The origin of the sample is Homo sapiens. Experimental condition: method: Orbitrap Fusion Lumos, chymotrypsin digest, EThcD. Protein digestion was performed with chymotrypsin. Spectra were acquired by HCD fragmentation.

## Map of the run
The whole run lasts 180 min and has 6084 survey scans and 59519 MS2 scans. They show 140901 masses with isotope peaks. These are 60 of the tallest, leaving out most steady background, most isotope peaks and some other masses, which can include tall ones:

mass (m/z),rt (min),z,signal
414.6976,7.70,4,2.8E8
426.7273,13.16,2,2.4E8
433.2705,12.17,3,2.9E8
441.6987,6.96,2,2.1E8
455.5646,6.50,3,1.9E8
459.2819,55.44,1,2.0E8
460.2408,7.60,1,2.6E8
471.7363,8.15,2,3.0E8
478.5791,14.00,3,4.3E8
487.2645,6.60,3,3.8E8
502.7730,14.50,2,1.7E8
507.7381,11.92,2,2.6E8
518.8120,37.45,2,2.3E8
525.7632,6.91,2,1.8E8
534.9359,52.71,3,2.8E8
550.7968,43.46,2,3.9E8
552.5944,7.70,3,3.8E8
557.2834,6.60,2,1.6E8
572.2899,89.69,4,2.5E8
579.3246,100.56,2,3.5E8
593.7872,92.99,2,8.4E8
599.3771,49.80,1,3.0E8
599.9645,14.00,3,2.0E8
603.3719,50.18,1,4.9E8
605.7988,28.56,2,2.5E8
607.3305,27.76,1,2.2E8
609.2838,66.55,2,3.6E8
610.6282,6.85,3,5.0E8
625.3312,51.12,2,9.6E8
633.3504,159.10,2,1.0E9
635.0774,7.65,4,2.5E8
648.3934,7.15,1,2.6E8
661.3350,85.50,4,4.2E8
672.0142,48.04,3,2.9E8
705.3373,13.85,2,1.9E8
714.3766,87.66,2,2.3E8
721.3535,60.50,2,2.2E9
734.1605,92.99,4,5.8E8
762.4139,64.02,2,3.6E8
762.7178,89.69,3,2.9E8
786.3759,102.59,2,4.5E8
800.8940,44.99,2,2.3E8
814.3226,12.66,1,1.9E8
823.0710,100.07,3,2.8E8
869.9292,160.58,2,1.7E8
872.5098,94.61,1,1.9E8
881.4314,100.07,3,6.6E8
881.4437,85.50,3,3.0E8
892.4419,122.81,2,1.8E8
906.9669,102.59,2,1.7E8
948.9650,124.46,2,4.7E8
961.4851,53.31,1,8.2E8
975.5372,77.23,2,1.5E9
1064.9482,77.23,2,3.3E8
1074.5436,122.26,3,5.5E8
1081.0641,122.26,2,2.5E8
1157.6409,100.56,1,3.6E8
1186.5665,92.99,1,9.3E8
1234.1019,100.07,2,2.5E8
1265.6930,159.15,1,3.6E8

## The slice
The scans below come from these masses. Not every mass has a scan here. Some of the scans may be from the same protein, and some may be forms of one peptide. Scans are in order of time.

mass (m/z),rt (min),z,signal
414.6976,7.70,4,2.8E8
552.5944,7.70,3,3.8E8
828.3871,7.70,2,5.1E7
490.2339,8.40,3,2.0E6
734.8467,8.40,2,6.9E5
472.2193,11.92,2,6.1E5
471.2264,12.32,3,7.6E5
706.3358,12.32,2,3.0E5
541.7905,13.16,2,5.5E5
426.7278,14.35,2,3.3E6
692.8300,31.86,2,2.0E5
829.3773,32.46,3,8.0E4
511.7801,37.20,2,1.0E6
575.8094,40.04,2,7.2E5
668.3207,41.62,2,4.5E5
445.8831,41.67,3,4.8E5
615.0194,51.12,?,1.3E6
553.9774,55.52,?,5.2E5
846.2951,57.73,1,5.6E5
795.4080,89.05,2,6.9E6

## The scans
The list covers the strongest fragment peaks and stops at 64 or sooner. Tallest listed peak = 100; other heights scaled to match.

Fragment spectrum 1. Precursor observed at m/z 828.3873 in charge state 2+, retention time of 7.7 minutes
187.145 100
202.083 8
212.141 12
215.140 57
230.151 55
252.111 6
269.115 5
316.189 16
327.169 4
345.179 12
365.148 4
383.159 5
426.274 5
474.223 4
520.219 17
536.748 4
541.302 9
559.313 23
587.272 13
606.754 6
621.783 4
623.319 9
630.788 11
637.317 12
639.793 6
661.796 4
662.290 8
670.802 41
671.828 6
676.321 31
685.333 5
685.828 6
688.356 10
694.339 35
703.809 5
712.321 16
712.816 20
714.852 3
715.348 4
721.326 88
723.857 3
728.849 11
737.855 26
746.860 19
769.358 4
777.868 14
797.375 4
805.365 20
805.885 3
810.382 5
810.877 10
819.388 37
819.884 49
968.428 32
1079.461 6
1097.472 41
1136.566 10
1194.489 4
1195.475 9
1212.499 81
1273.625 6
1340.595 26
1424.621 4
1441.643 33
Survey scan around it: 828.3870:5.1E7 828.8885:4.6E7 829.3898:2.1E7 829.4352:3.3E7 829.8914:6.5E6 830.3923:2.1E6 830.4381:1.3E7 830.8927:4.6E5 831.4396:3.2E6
Annotation: {"y2": 269.12, "y3": 383.16, "y4": 520.22, "y5": 676.32, "y6": 805.37, "y7": 968.43, "y8": 1097.47, "y9": 1212.50, "y9++": 606.75, "y10": 1340.60, "y10++": 670.80, "y11": 1441.64, "y11++": 721.33, "y12++": 777.87, "b2": 215.14, "b3": 316.19, "b5": 559.31, "b6": 688.36, "b9": 1136.57, "b10": 1273.63, "b10++": 637.32, "b11++": 694.34, "b12++": 737.86, "y3-H2O": 365.15, "y8-H2O": 1079.46, "y9-H2O": 1194.49, "y9-NH3": 1195.48, "y10-H2O++": 661.80, "y10-NH3++": 662.29, "y11-NH3": 1424.62, "y11-H2O++": 712.32, "y11-NH3++": 712.82, "y12-NH3++": 769.36, "b4-H2O": 426.27, "b5-H2O": 541.30, "b11-H2O++": 685.33, "b11-NH3++": 685.83, "b12-H2O++": 728.85, "a2": 187.15, "parent-H2O++": 819.39, "parent-NH3++": 819.88, "NS internal": 202.08, "TK-H2O internal": 212.14, "TK internal": 230.15, "HN internal": 252.11, "TKD-H2O internal": 327.17, "TKD internal": 345.18, "TKDE internal": 474.22}
Likeliest peptide: TLTKDEYERHNSY (almost certain)

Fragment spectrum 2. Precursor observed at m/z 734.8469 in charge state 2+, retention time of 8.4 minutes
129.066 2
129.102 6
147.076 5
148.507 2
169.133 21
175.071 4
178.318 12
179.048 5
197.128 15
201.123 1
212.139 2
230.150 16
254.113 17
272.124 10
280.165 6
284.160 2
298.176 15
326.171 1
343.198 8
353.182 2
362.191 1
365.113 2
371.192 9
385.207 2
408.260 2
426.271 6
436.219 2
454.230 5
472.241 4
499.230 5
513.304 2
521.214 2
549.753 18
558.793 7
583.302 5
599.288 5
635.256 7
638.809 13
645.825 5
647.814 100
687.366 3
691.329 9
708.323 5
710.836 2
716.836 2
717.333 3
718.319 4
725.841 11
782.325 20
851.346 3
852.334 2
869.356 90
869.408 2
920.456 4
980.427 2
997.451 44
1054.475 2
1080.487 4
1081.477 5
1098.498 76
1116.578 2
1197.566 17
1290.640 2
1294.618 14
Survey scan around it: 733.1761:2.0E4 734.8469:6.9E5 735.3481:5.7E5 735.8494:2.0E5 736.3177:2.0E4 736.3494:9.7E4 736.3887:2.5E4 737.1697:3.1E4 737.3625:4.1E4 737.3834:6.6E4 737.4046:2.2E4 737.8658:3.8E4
Annotation: {"y1": 179.05, "y3": 365.11, "y4": 521.21, "y5": 635.26, "y6": 782.33, "y7": 869.36, "y8": 997.45, "y8++": 499.23, "y9": 1098.50, "y9++": 549.75, "y10": 1197.57, "y10++": 599.29, "y11": 1294.62, "y11++": 647.81, "y12++": 691.33, "b2": 175.07, "b3": 272.12, "b4": 371.19, "b5": 472.24, "b7": 687.37, "b12": 1290.64, "b12++": 645.83, "y7-H2O": 851.35, "y7-NH3": 852.33, "y8-NH3": 980.43, "y9-H2O": 1080.49, "y9-NH3": 1081.48, "y11-H2O++": 638.81, "b3-H2O": 254.11, "b4-H2O": 353.18, "b5-H2O": 454.23, "a2": 147.08, "a4": 343.20, "parent-H2O++": 725.84, "PV-CO internal": 169.13, "PV internal": 197.13, "VT internal": 201.12, "TK-H2O internal": 212.14, "TK internal": 230.15, "PVT-H2O internal": 280.17, "SPV internal": 284.16, "PVT internal": 298.18, "SPVT internal": 385.21, "PVTK internal": 426.27, "PVTKS internal": 513.30}
Likeliest peptide: SSPVTKSFNRGEC[Carbamidomethyl] (almost certain)
From: Immunoglobulin kappa light chain (P0DOX7) (or a close relative)

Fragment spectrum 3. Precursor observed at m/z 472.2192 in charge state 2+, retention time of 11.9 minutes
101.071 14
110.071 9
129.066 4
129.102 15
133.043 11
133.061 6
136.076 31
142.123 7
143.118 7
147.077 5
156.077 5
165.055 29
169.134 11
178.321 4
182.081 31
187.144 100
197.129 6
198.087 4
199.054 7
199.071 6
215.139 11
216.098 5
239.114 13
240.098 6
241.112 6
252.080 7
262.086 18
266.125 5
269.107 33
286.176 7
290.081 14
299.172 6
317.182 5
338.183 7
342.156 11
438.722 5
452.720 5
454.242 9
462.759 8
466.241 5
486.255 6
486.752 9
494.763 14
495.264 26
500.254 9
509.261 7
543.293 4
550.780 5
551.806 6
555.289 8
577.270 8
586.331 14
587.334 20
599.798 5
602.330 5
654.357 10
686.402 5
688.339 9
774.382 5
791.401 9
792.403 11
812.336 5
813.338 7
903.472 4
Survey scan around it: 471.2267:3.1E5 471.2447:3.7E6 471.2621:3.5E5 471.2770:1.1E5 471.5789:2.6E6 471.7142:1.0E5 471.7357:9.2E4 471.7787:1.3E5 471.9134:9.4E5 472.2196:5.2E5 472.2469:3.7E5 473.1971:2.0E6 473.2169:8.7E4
Annotation: {"y3": 317.18, "y4": 454.24, "y5": 555.29, "y6": 654.36, "b2": 290.08, "b7": 812.34, "y3-H2O": 299.17, "a1": 133.04, "a2": 262.09, "immonium Q": 101.07, "immonium H": 110.07}
Likeliest peptide: C[Carbamidomethyl]EVTHQGL (highly likely)
From: Immunoglobulin kappa light chain (P0DOX7) (or a close relative)

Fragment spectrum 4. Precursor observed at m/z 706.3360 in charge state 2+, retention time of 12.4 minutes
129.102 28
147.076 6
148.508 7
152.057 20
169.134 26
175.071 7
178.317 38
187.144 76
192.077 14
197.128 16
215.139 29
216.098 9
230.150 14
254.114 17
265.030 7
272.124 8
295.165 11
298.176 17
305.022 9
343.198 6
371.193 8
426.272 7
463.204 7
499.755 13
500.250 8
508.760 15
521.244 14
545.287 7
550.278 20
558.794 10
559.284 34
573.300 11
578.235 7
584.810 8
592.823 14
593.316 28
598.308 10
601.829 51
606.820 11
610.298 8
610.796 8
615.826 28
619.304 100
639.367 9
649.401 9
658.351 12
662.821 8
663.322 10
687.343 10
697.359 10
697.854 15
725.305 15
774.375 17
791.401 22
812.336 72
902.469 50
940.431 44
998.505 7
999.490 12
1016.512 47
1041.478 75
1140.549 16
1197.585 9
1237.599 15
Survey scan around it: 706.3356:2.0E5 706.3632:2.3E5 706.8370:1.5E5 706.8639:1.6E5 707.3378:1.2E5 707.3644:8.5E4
Against scan 2, the neutral mass is about 57.02 Da lighter. Shared peaks include scan 2's b2, b3 and b4. Moved by the same mass: that scan's y5 to 578.24, y6 to 725.31, y7 to 812.34, y8 to 940.43, y9 to 1041.48.
Annotation: {"y5": 578.24, "y6": 725.31, "y7": 812.34, "y8": 940.43, "y9": 1041.48, "y9++": 521.24, "y10": 1140.55, "y11": 1237.60, "y11++": 619.30, "y12++": 662.82, "b2": 175.07, "b3": 272.12, "b4": 371.19, "y11-H2O++": 610.30, "y11-NH3++": 610.80, "b3-H2O": 254.11, "a2": 147.08, "a4": 343.20, "PVT internal": 298.18, "PVTK internal": 426.27, "y12++ isotope": 663.32}
Likeliest peptide: SSPVTKSFNRGEC (almost certain)
From: Immunoglobulin kappa light chain (P0DOX7) (or a close relative)

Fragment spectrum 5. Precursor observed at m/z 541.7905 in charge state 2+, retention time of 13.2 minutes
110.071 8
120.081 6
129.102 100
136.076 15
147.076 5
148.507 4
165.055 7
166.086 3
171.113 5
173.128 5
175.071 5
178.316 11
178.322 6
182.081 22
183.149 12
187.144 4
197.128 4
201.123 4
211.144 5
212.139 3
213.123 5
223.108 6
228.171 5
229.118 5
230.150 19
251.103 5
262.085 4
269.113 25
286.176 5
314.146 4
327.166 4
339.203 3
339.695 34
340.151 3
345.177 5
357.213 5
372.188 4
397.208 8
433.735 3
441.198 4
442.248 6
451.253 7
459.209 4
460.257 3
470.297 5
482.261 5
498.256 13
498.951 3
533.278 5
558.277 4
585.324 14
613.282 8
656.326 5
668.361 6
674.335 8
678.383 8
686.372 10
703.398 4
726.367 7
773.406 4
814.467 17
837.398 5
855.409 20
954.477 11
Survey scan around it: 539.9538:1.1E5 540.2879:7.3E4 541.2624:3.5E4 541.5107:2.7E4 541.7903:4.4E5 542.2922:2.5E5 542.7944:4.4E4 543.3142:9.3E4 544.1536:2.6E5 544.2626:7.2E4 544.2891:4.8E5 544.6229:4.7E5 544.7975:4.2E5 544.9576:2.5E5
Annotation: {"y1": 182.08, "y2": 269.11, "y3": 397.21, "y4": 498.26, "y5": 613.28, "y6": 726.37, "y7": 855.41, "y8": 954.48, "b2": 228.17, "b3": 357.21, "b4": 470.30, "b5": 585.32, "b6": 686.37, "b7": 814.47, "b8++": 451.25, "y2-H2O": 251.10, "y7-H2O": 837.40, "b2-NH3": 211.14, "b3-H2O": 339.20, "b6-H2O": 668.36, "b8-H2O++": 442.25, "parent-NH3++": 533.28, "DTK-H2O internal": 327.17, "DTK internal": 345.18, "EIDT internal": 459.21, "immonium Y": 136.08}
Likeliest peptide: KVEIDTKSY (highly likely)
From: Transthyretin (TTR, P02766)

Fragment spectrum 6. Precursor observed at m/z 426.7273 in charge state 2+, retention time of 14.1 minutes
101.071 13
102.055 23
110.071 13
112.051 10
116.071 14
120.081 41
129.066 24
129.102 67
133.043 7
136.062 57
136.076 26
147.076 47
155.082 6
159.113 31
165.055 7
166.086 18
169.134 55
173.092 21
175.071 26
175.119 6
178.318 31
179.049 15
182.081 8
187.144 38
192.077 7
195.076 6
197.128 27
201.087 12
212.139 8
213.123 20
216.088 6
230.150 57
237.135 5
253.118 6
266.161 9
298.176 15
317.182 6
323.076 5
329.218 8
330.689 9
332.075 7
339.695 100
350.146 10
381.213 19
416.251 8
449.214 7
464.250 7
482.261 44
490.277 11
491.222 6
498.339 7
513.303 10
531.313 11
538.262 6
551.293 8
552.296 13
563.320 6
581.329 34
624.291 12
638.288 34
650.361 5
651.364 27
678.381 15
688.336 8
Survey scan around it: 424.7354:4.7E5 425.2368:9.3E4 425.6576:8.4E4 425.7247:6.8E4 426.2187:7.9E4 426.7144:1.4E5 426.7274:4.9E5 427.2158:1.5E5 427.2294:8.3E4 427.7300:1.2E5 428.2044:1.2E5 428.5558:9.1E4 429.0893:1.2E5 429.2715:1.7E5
Relative to scan 4, the neutral mass is about 559.22 Da lighter. Recurring here: that scan's b2. Moved by the same mass: that scan's y6 to 166.09 (y1 here), y7 to 253.12 (y2 here), y8 to 381.21 (y3 here), y9 to 482.26 (y4 here), y10 to 581.33 (y5 here).
Annotation: {"y1": 166.09, "y2": 253.12, "y3": 381.21, "y4": 482.26, "y5": 581.33, "y6": 678.38, "y6++": 339.70, "b2": 175.07, "y4-H2O": 464.25, "y5-H2O": 563.32, "y6-H2O++": 330.69, "a2": 147.08, "PVT internal": 298.18, "TKS internal": 317.18, "VTK internal": 329.22, "VTKS internal": 416.25, "PVTKS internal": 513.30, "immonium F": 120.08}
Likeliest peptide: SSPVTKSF (almost certain)
From: Immunoglobulin kappa light chain (P0DOX7) (or a close relative)

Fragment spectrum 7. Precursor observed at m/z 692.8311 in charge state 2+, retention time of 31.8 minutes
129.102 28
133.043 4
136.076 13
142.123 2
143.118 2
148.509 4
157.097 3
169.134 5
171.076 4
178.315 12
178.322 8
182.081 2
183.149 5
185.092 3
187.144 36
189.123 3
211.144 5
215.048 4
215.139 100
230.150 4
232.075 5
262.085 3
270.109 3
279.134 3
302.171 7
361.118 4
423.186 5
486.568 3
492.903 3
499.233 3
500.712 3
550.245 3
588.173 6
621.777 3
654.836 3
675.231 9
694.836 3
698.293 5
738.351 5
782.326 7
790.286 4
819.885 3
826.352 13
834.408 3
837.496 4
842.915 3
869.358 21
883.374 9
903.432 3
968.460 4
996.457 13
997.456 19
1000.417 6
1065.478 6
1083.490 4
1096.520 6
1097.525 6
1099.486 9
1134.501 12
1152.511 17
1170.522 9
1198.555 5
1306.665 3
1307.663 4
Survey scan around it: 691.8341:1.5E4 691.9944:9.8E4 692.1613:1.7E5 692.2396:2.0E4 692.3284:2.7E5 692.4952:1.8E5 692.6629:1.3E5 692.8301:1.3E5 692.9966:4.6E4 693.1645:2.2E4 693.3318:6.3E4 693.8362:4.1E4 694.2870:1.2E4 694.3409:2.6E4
Annotation: {"y2": 215.14, "y3": 302.17, "b2": 232.08, "b3": 361.12, "b6": 698.29, "b7": 826.35, "b8": 883.37, "b9": 996.46, "b10": 1083.49, "b11": 1170.52, "b10-H2O": 1065.48, "b11-H2O": 1152.51, "a9": 968.46, "immonium C(cam)": 133.04}
Likeliest peptide: AC[Carbamidomethyl]EVTHQGLSSPV (almost certain)
From: Immunoglobulin kappa light chain (P0DOX7) (or a close relative)

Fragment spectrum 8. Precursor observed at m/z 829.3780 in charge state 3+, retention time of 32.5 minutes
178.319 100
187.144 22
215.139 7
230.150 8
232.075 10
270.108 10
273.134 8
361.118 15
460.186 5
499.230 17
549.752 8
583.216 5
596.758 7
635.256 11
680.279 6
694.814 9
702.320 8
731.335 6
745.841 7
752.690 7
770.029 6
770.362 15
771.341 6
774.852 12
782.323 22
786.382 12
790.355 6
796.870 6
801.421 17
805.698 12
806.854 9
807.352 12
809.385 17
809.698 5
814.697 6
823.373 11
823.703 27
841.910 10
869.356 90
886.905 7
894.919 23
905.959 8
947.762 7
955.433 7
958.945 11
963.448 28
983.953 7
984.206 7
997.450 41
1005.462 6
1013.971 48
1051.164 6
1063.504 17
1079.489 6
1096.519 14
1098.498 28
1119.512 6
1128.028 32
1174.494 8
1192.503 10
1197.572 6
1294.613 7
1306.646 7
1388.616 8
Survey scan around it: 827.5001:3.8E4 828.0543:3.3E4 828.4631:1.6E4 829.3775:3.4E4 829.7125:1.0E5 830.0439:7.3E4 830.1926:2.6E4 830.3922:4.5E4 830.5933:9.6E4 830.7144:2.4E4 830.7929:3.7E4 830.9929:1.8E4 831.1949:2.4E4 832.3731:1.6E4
Annotation: -
Likeliest peptide: none found

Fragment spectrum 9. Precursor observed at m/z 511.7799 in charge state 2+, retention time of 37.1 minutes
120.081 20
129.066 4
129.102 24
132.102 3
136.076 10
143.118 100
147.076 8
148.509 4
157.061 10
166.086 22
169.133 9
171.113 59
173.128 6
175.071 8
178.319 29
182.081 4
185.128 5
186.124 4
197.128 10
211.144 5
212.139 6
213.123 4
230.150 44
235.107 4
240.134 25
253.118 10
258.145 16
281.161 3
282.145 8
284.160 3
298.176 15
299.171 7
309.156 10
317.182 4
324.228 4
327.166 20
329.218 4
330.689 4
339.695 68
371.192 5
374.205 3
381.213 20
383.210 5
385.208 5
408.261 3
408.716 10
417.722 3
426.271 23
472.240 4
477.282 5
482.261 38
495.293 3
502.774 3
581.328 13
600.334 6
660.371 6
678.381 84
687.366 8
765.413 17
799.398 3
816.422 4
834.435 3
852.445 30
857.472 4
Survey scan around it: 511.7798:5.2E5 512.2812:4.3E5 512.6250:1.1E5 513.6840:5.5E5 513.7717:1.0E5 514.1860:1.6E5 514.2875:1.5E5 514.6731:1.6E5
Relative to scan 6, this peptide measures about 170.11 Da heavier. The peaks in common include scan 6's y1, y2, y3, y4, y5, y6 and y6++.
Annotation: {"y1": 166.09, "y2": 253.12, "y3": 381.21, "y4": 482.26, "y5": 581.33, "y6": 678.38, "y6++": 339.70, "y7": 765.41, "y7++": 383.21, "y8": 852.45, "b2": 171.11, "b3": 258.15, "b9": 857.47, "y2-H2O": 235.11, "y6-H2O": 660.37, "y6-H2O++": 330.69, "y7-H2O++": 374.21, "y8-H2O": 834.44, "y8-H2O++": 417.72, "b3-H2O": 240.13, "b4-H2O": 327.17, "a2": 143.12, "a3": 230.15, "parent-H2O++": 502.77, "SS-CO internal": 147.08, "SS-H2O internal": 157.06, "PV-CO internal": 169.13, "SS internal": 175.07, "PV internal": 197.13, "SPV internal": 284.16, "PVT internal": 298.18, "TKS-H2O internal": 299.17, "TKS internal": 317.18, "VTK internal": 329.22, "SSPV internal": 371.19, "LSSP internal": 385.21, "PVTK internal": 426.27, "immonium F": 120.08}
Likeliest peptide: GLSSPVTKSF (almost certain)
From: Immunoglobulin kappa light chain (P0DOX7) (or a close relative)

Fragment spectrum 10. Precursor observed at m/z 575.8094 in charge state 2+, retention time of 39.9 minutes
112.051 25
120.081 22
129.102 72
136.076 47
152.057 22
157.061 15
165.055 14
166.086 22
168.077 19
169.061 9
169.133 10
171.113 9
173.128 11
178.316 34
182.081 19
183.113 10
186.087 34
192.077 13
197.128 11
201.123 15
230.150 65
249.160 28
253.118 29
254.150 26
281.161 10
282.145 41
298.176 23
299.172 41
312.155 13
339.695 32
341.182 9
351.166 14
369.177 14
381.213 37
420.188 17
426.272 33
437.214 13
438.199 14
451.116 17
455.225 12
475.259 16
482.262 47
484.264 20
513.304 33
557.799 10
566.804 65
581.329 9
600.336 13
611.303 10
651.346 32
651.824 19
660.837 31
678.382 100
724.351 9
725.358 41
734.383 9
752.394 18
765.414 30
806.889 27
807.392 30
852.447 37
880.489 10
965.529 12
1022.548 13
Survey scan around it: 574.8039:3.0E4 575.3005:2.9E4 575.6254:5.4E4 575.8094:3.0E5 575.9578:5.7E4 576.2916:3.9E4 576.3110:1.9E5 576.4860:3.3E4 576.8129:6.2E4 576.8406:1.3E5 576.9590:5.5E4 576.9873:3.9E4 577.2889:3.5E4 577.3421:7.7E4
Relative to scan 9, this peptide measures about 128.06 Da heavier. Recurring here: that scan's y2, y3, y4, y5, y6, y6++, y7 and y8. Shifted by that mass: scan 9's b2 to 299.17 (b3 here).
Annotation: {"y1": 166.09, "y2": 253.12, "y3": 381.21, "y4": 482.26, "y5": 581.33, "y6": 678.38, "y6++": 339.70, "y7": 765.41, "y8": 852.45, "y9": 965.53, "y10": 1022.55, "b2": 186.09, "b3": 299.17, "b2-H2O": 168.08, "b2-NH3": 169.06, "b3-H2O": 281.16, "b3-NH3": 282.15, "b4-NH3": 369.18, "b5-H2O": 455.23, "b7-H2O": 651.35, "b8-H2O": 752.39, "b9-H2O": 880.49, "b10-H2O++": 484.26, "parent-H2O++": 566.80, "PV-CO internal": 169.13, "GL internal": 171.11, "LS-CO internal": 173.13, "LS-H2O internal": 183.11, "PV internal": 197.13, "LS internal": 201.12, "TK internal": 230.15, "PVT internal": 298.18, "PVTK internal": 426.27, "PVTKS internal": 513.30, "immonium F": 120.08}
Likeliest peptide: QGLSSPVTKSF (almost certain)
From: Immunoglobulin kappa light chain (P0DOX7) (or a close relative)

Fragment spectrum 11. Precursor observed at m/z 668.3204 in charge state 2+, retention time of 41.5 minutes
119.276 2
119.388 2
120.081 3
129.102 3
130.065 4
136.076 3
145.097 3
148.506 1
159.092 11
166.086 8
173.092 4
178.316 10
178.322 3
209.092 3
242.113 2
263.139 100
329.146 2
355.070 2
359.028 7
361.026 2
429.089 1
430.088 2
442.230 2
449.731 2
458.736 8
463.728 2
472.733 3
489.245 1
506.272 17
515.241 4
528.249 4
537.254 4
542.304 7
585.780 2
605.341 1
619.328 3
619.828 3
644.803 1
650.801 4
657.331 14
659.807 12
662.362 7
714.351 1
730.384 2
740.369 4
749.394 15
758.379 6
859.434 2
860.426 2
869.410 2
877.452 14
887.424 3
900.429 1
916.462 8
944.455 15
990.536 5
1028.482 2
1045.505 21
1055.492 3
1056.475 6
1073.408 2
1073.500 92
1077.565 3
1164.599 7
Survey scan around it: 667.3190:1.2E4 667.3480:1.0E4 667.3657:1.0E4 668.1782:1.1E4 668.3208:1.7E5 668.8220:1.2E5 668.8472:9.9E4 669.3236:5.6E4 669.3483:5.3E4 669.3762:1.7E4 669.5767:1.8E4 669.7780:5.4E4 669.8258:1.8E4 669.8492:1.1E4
Annotation: {"y1": 166.09, "y2": 263.14, "b5": 542.30, "b6": 657.33, "b7": 758.38, "b8": 944.46, "b8++": 472.73, "b9": 1073.50, "b9++": 537.25, "b10++": 585.78, "b7-H2O": 740.37, "b8-H2O++": 463.73, "b9-H2O": 1055.49, "b9-NH3": 1056.48, "b9-H2O++": 528.25, "a7": 730.38, "a8": 916.46, "a9": 1045.51, "parent-NH3++": 659.81, "immonium F": 120.08, "immonium W": 159.09}
Likeliest peptide: RKAADDTWEPF (almost certain)
From: Transthyretin (TTR, P02766)

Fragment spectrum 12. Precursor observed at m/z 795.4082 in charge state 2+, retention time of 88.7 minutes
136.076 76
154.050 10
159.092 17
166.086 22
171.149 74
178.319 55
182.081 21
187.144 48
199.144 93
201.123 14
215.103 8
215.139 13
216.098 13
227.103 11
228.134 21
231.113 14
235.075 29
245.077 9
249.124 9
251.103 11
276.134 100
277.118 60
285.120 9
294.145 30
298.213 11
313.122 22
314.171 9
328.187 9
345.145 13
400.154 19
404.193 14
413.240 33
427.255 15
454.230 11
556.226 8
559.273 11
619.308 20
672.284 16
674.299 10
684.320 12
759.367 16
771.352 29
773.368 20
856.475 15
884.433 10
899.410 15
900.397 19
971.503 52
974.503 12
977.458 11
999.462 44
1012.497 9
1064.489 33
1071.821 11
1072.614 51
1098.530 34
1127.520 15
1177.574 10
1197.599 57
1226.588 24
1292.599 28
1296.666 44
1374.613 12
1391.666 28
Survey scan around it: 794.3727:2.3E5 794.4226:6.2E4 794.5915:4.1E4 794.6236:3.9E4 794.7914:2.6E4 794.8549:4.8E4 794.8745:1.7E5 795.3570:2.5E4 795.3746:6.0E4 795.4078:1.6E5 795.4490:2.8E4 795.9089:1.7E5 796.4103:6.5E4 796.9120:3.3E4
Annotation: {"y1": 166.09, "y2": 294.15, "y5": 619.31, "y8": 977.46, "y9": 1064.49, "y10": 1177.57, "y11": 1292.60, "y12": 1391.67, "b2": 199.14, "b3": 298.21, "b4": 413.24, "b8": 856.48, "b9": 971.50, "b11": 1197.60, "b12": 1296.67, "y2-H2O": 276.13, "y2-NH3": 277.12, "a2": 171.15, "VVD internal": 314.17, "VDI internal": 328.19, "VVDI internal": 427.26, "PEVQ internal": 454.23}
Likeliest peptide: VVVDISKDDPEVQF (almost certain)

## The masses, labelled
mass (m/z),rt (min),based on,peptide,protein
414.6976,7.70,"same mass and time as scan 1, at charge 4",TLTKDEYERHNSY,-
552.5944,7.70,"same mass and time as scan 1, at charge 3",TLTKDEYERHNSY,-
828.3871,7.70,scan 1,TLTKDEYERHNSY,-
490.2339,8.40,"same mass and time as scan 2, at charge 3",SSPVTKSFNRGEC[Carbamidomethyl],Immunoglobulin kappa light chain (P0DOX7) (or a close relative)
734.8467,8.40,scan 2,SSPVTKSFNRGEC[Carbamidomethyl],Immunoglobulin kappa light chain (P0DOX7) (or a close relative)
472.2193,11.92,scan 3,C[Carbamidomethyl]EVTHQGL,Immunoglobulin kappa light chain (P0DOX7) (or a close relative)
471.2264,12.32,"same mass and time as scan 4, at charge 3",SSPVTKSFNRGEC,Immunoglobulin kappa light chain (P0DOX7) (or a close relative)
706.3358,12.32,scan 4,SSPVTKSFNRGEC,Immunoglobulin kappa light chain (P0DOX7) (or a close relative)
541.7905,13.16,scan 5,KVEIDTKSY,TTR
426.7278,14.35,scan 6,SSPVTKSF,Immunoglobulin kappa light chain (P0DOX7) (or a close relative)
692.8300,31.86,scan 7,AC[Carbamidomethyl]EVTHQGLSSPV,Immunoglobulin kappa light chain (P0DOX7) (or a close relative)
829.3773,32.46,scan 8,unassigned,-
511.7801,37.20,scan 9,GLSSPVTKSF,Immunoglobulin kappa light chain (P0DOX7) (or a close relative)
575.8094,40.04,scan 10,QGLSSPVTKSF,Immunoglobulin kappa light chain (P0DOX7) (or a close relative)
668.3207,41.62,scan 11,RKAADDTWEPF,TTR
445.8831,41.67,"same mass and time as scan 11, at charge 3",RKAADDTWEPF,TTR
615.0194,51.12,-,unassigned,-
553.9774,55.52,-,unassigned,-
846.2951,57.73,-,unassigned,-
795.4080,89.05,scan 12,VVVDISKDDPEVQF,-

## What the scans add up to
- Scans 2, 3, 4, 6, 7, 9 and 10: 6 peptides of Immunoglobulin kappa light chain (P0DOX7). These scans cover residues 193-214 of its 214 residues. Each could also come from a close relative.
- Scans 5 and 11: 2 peptides of Transthyretin (TTR, P02766). These scans cover residues 54-64 and 90-98 of its 147 residues.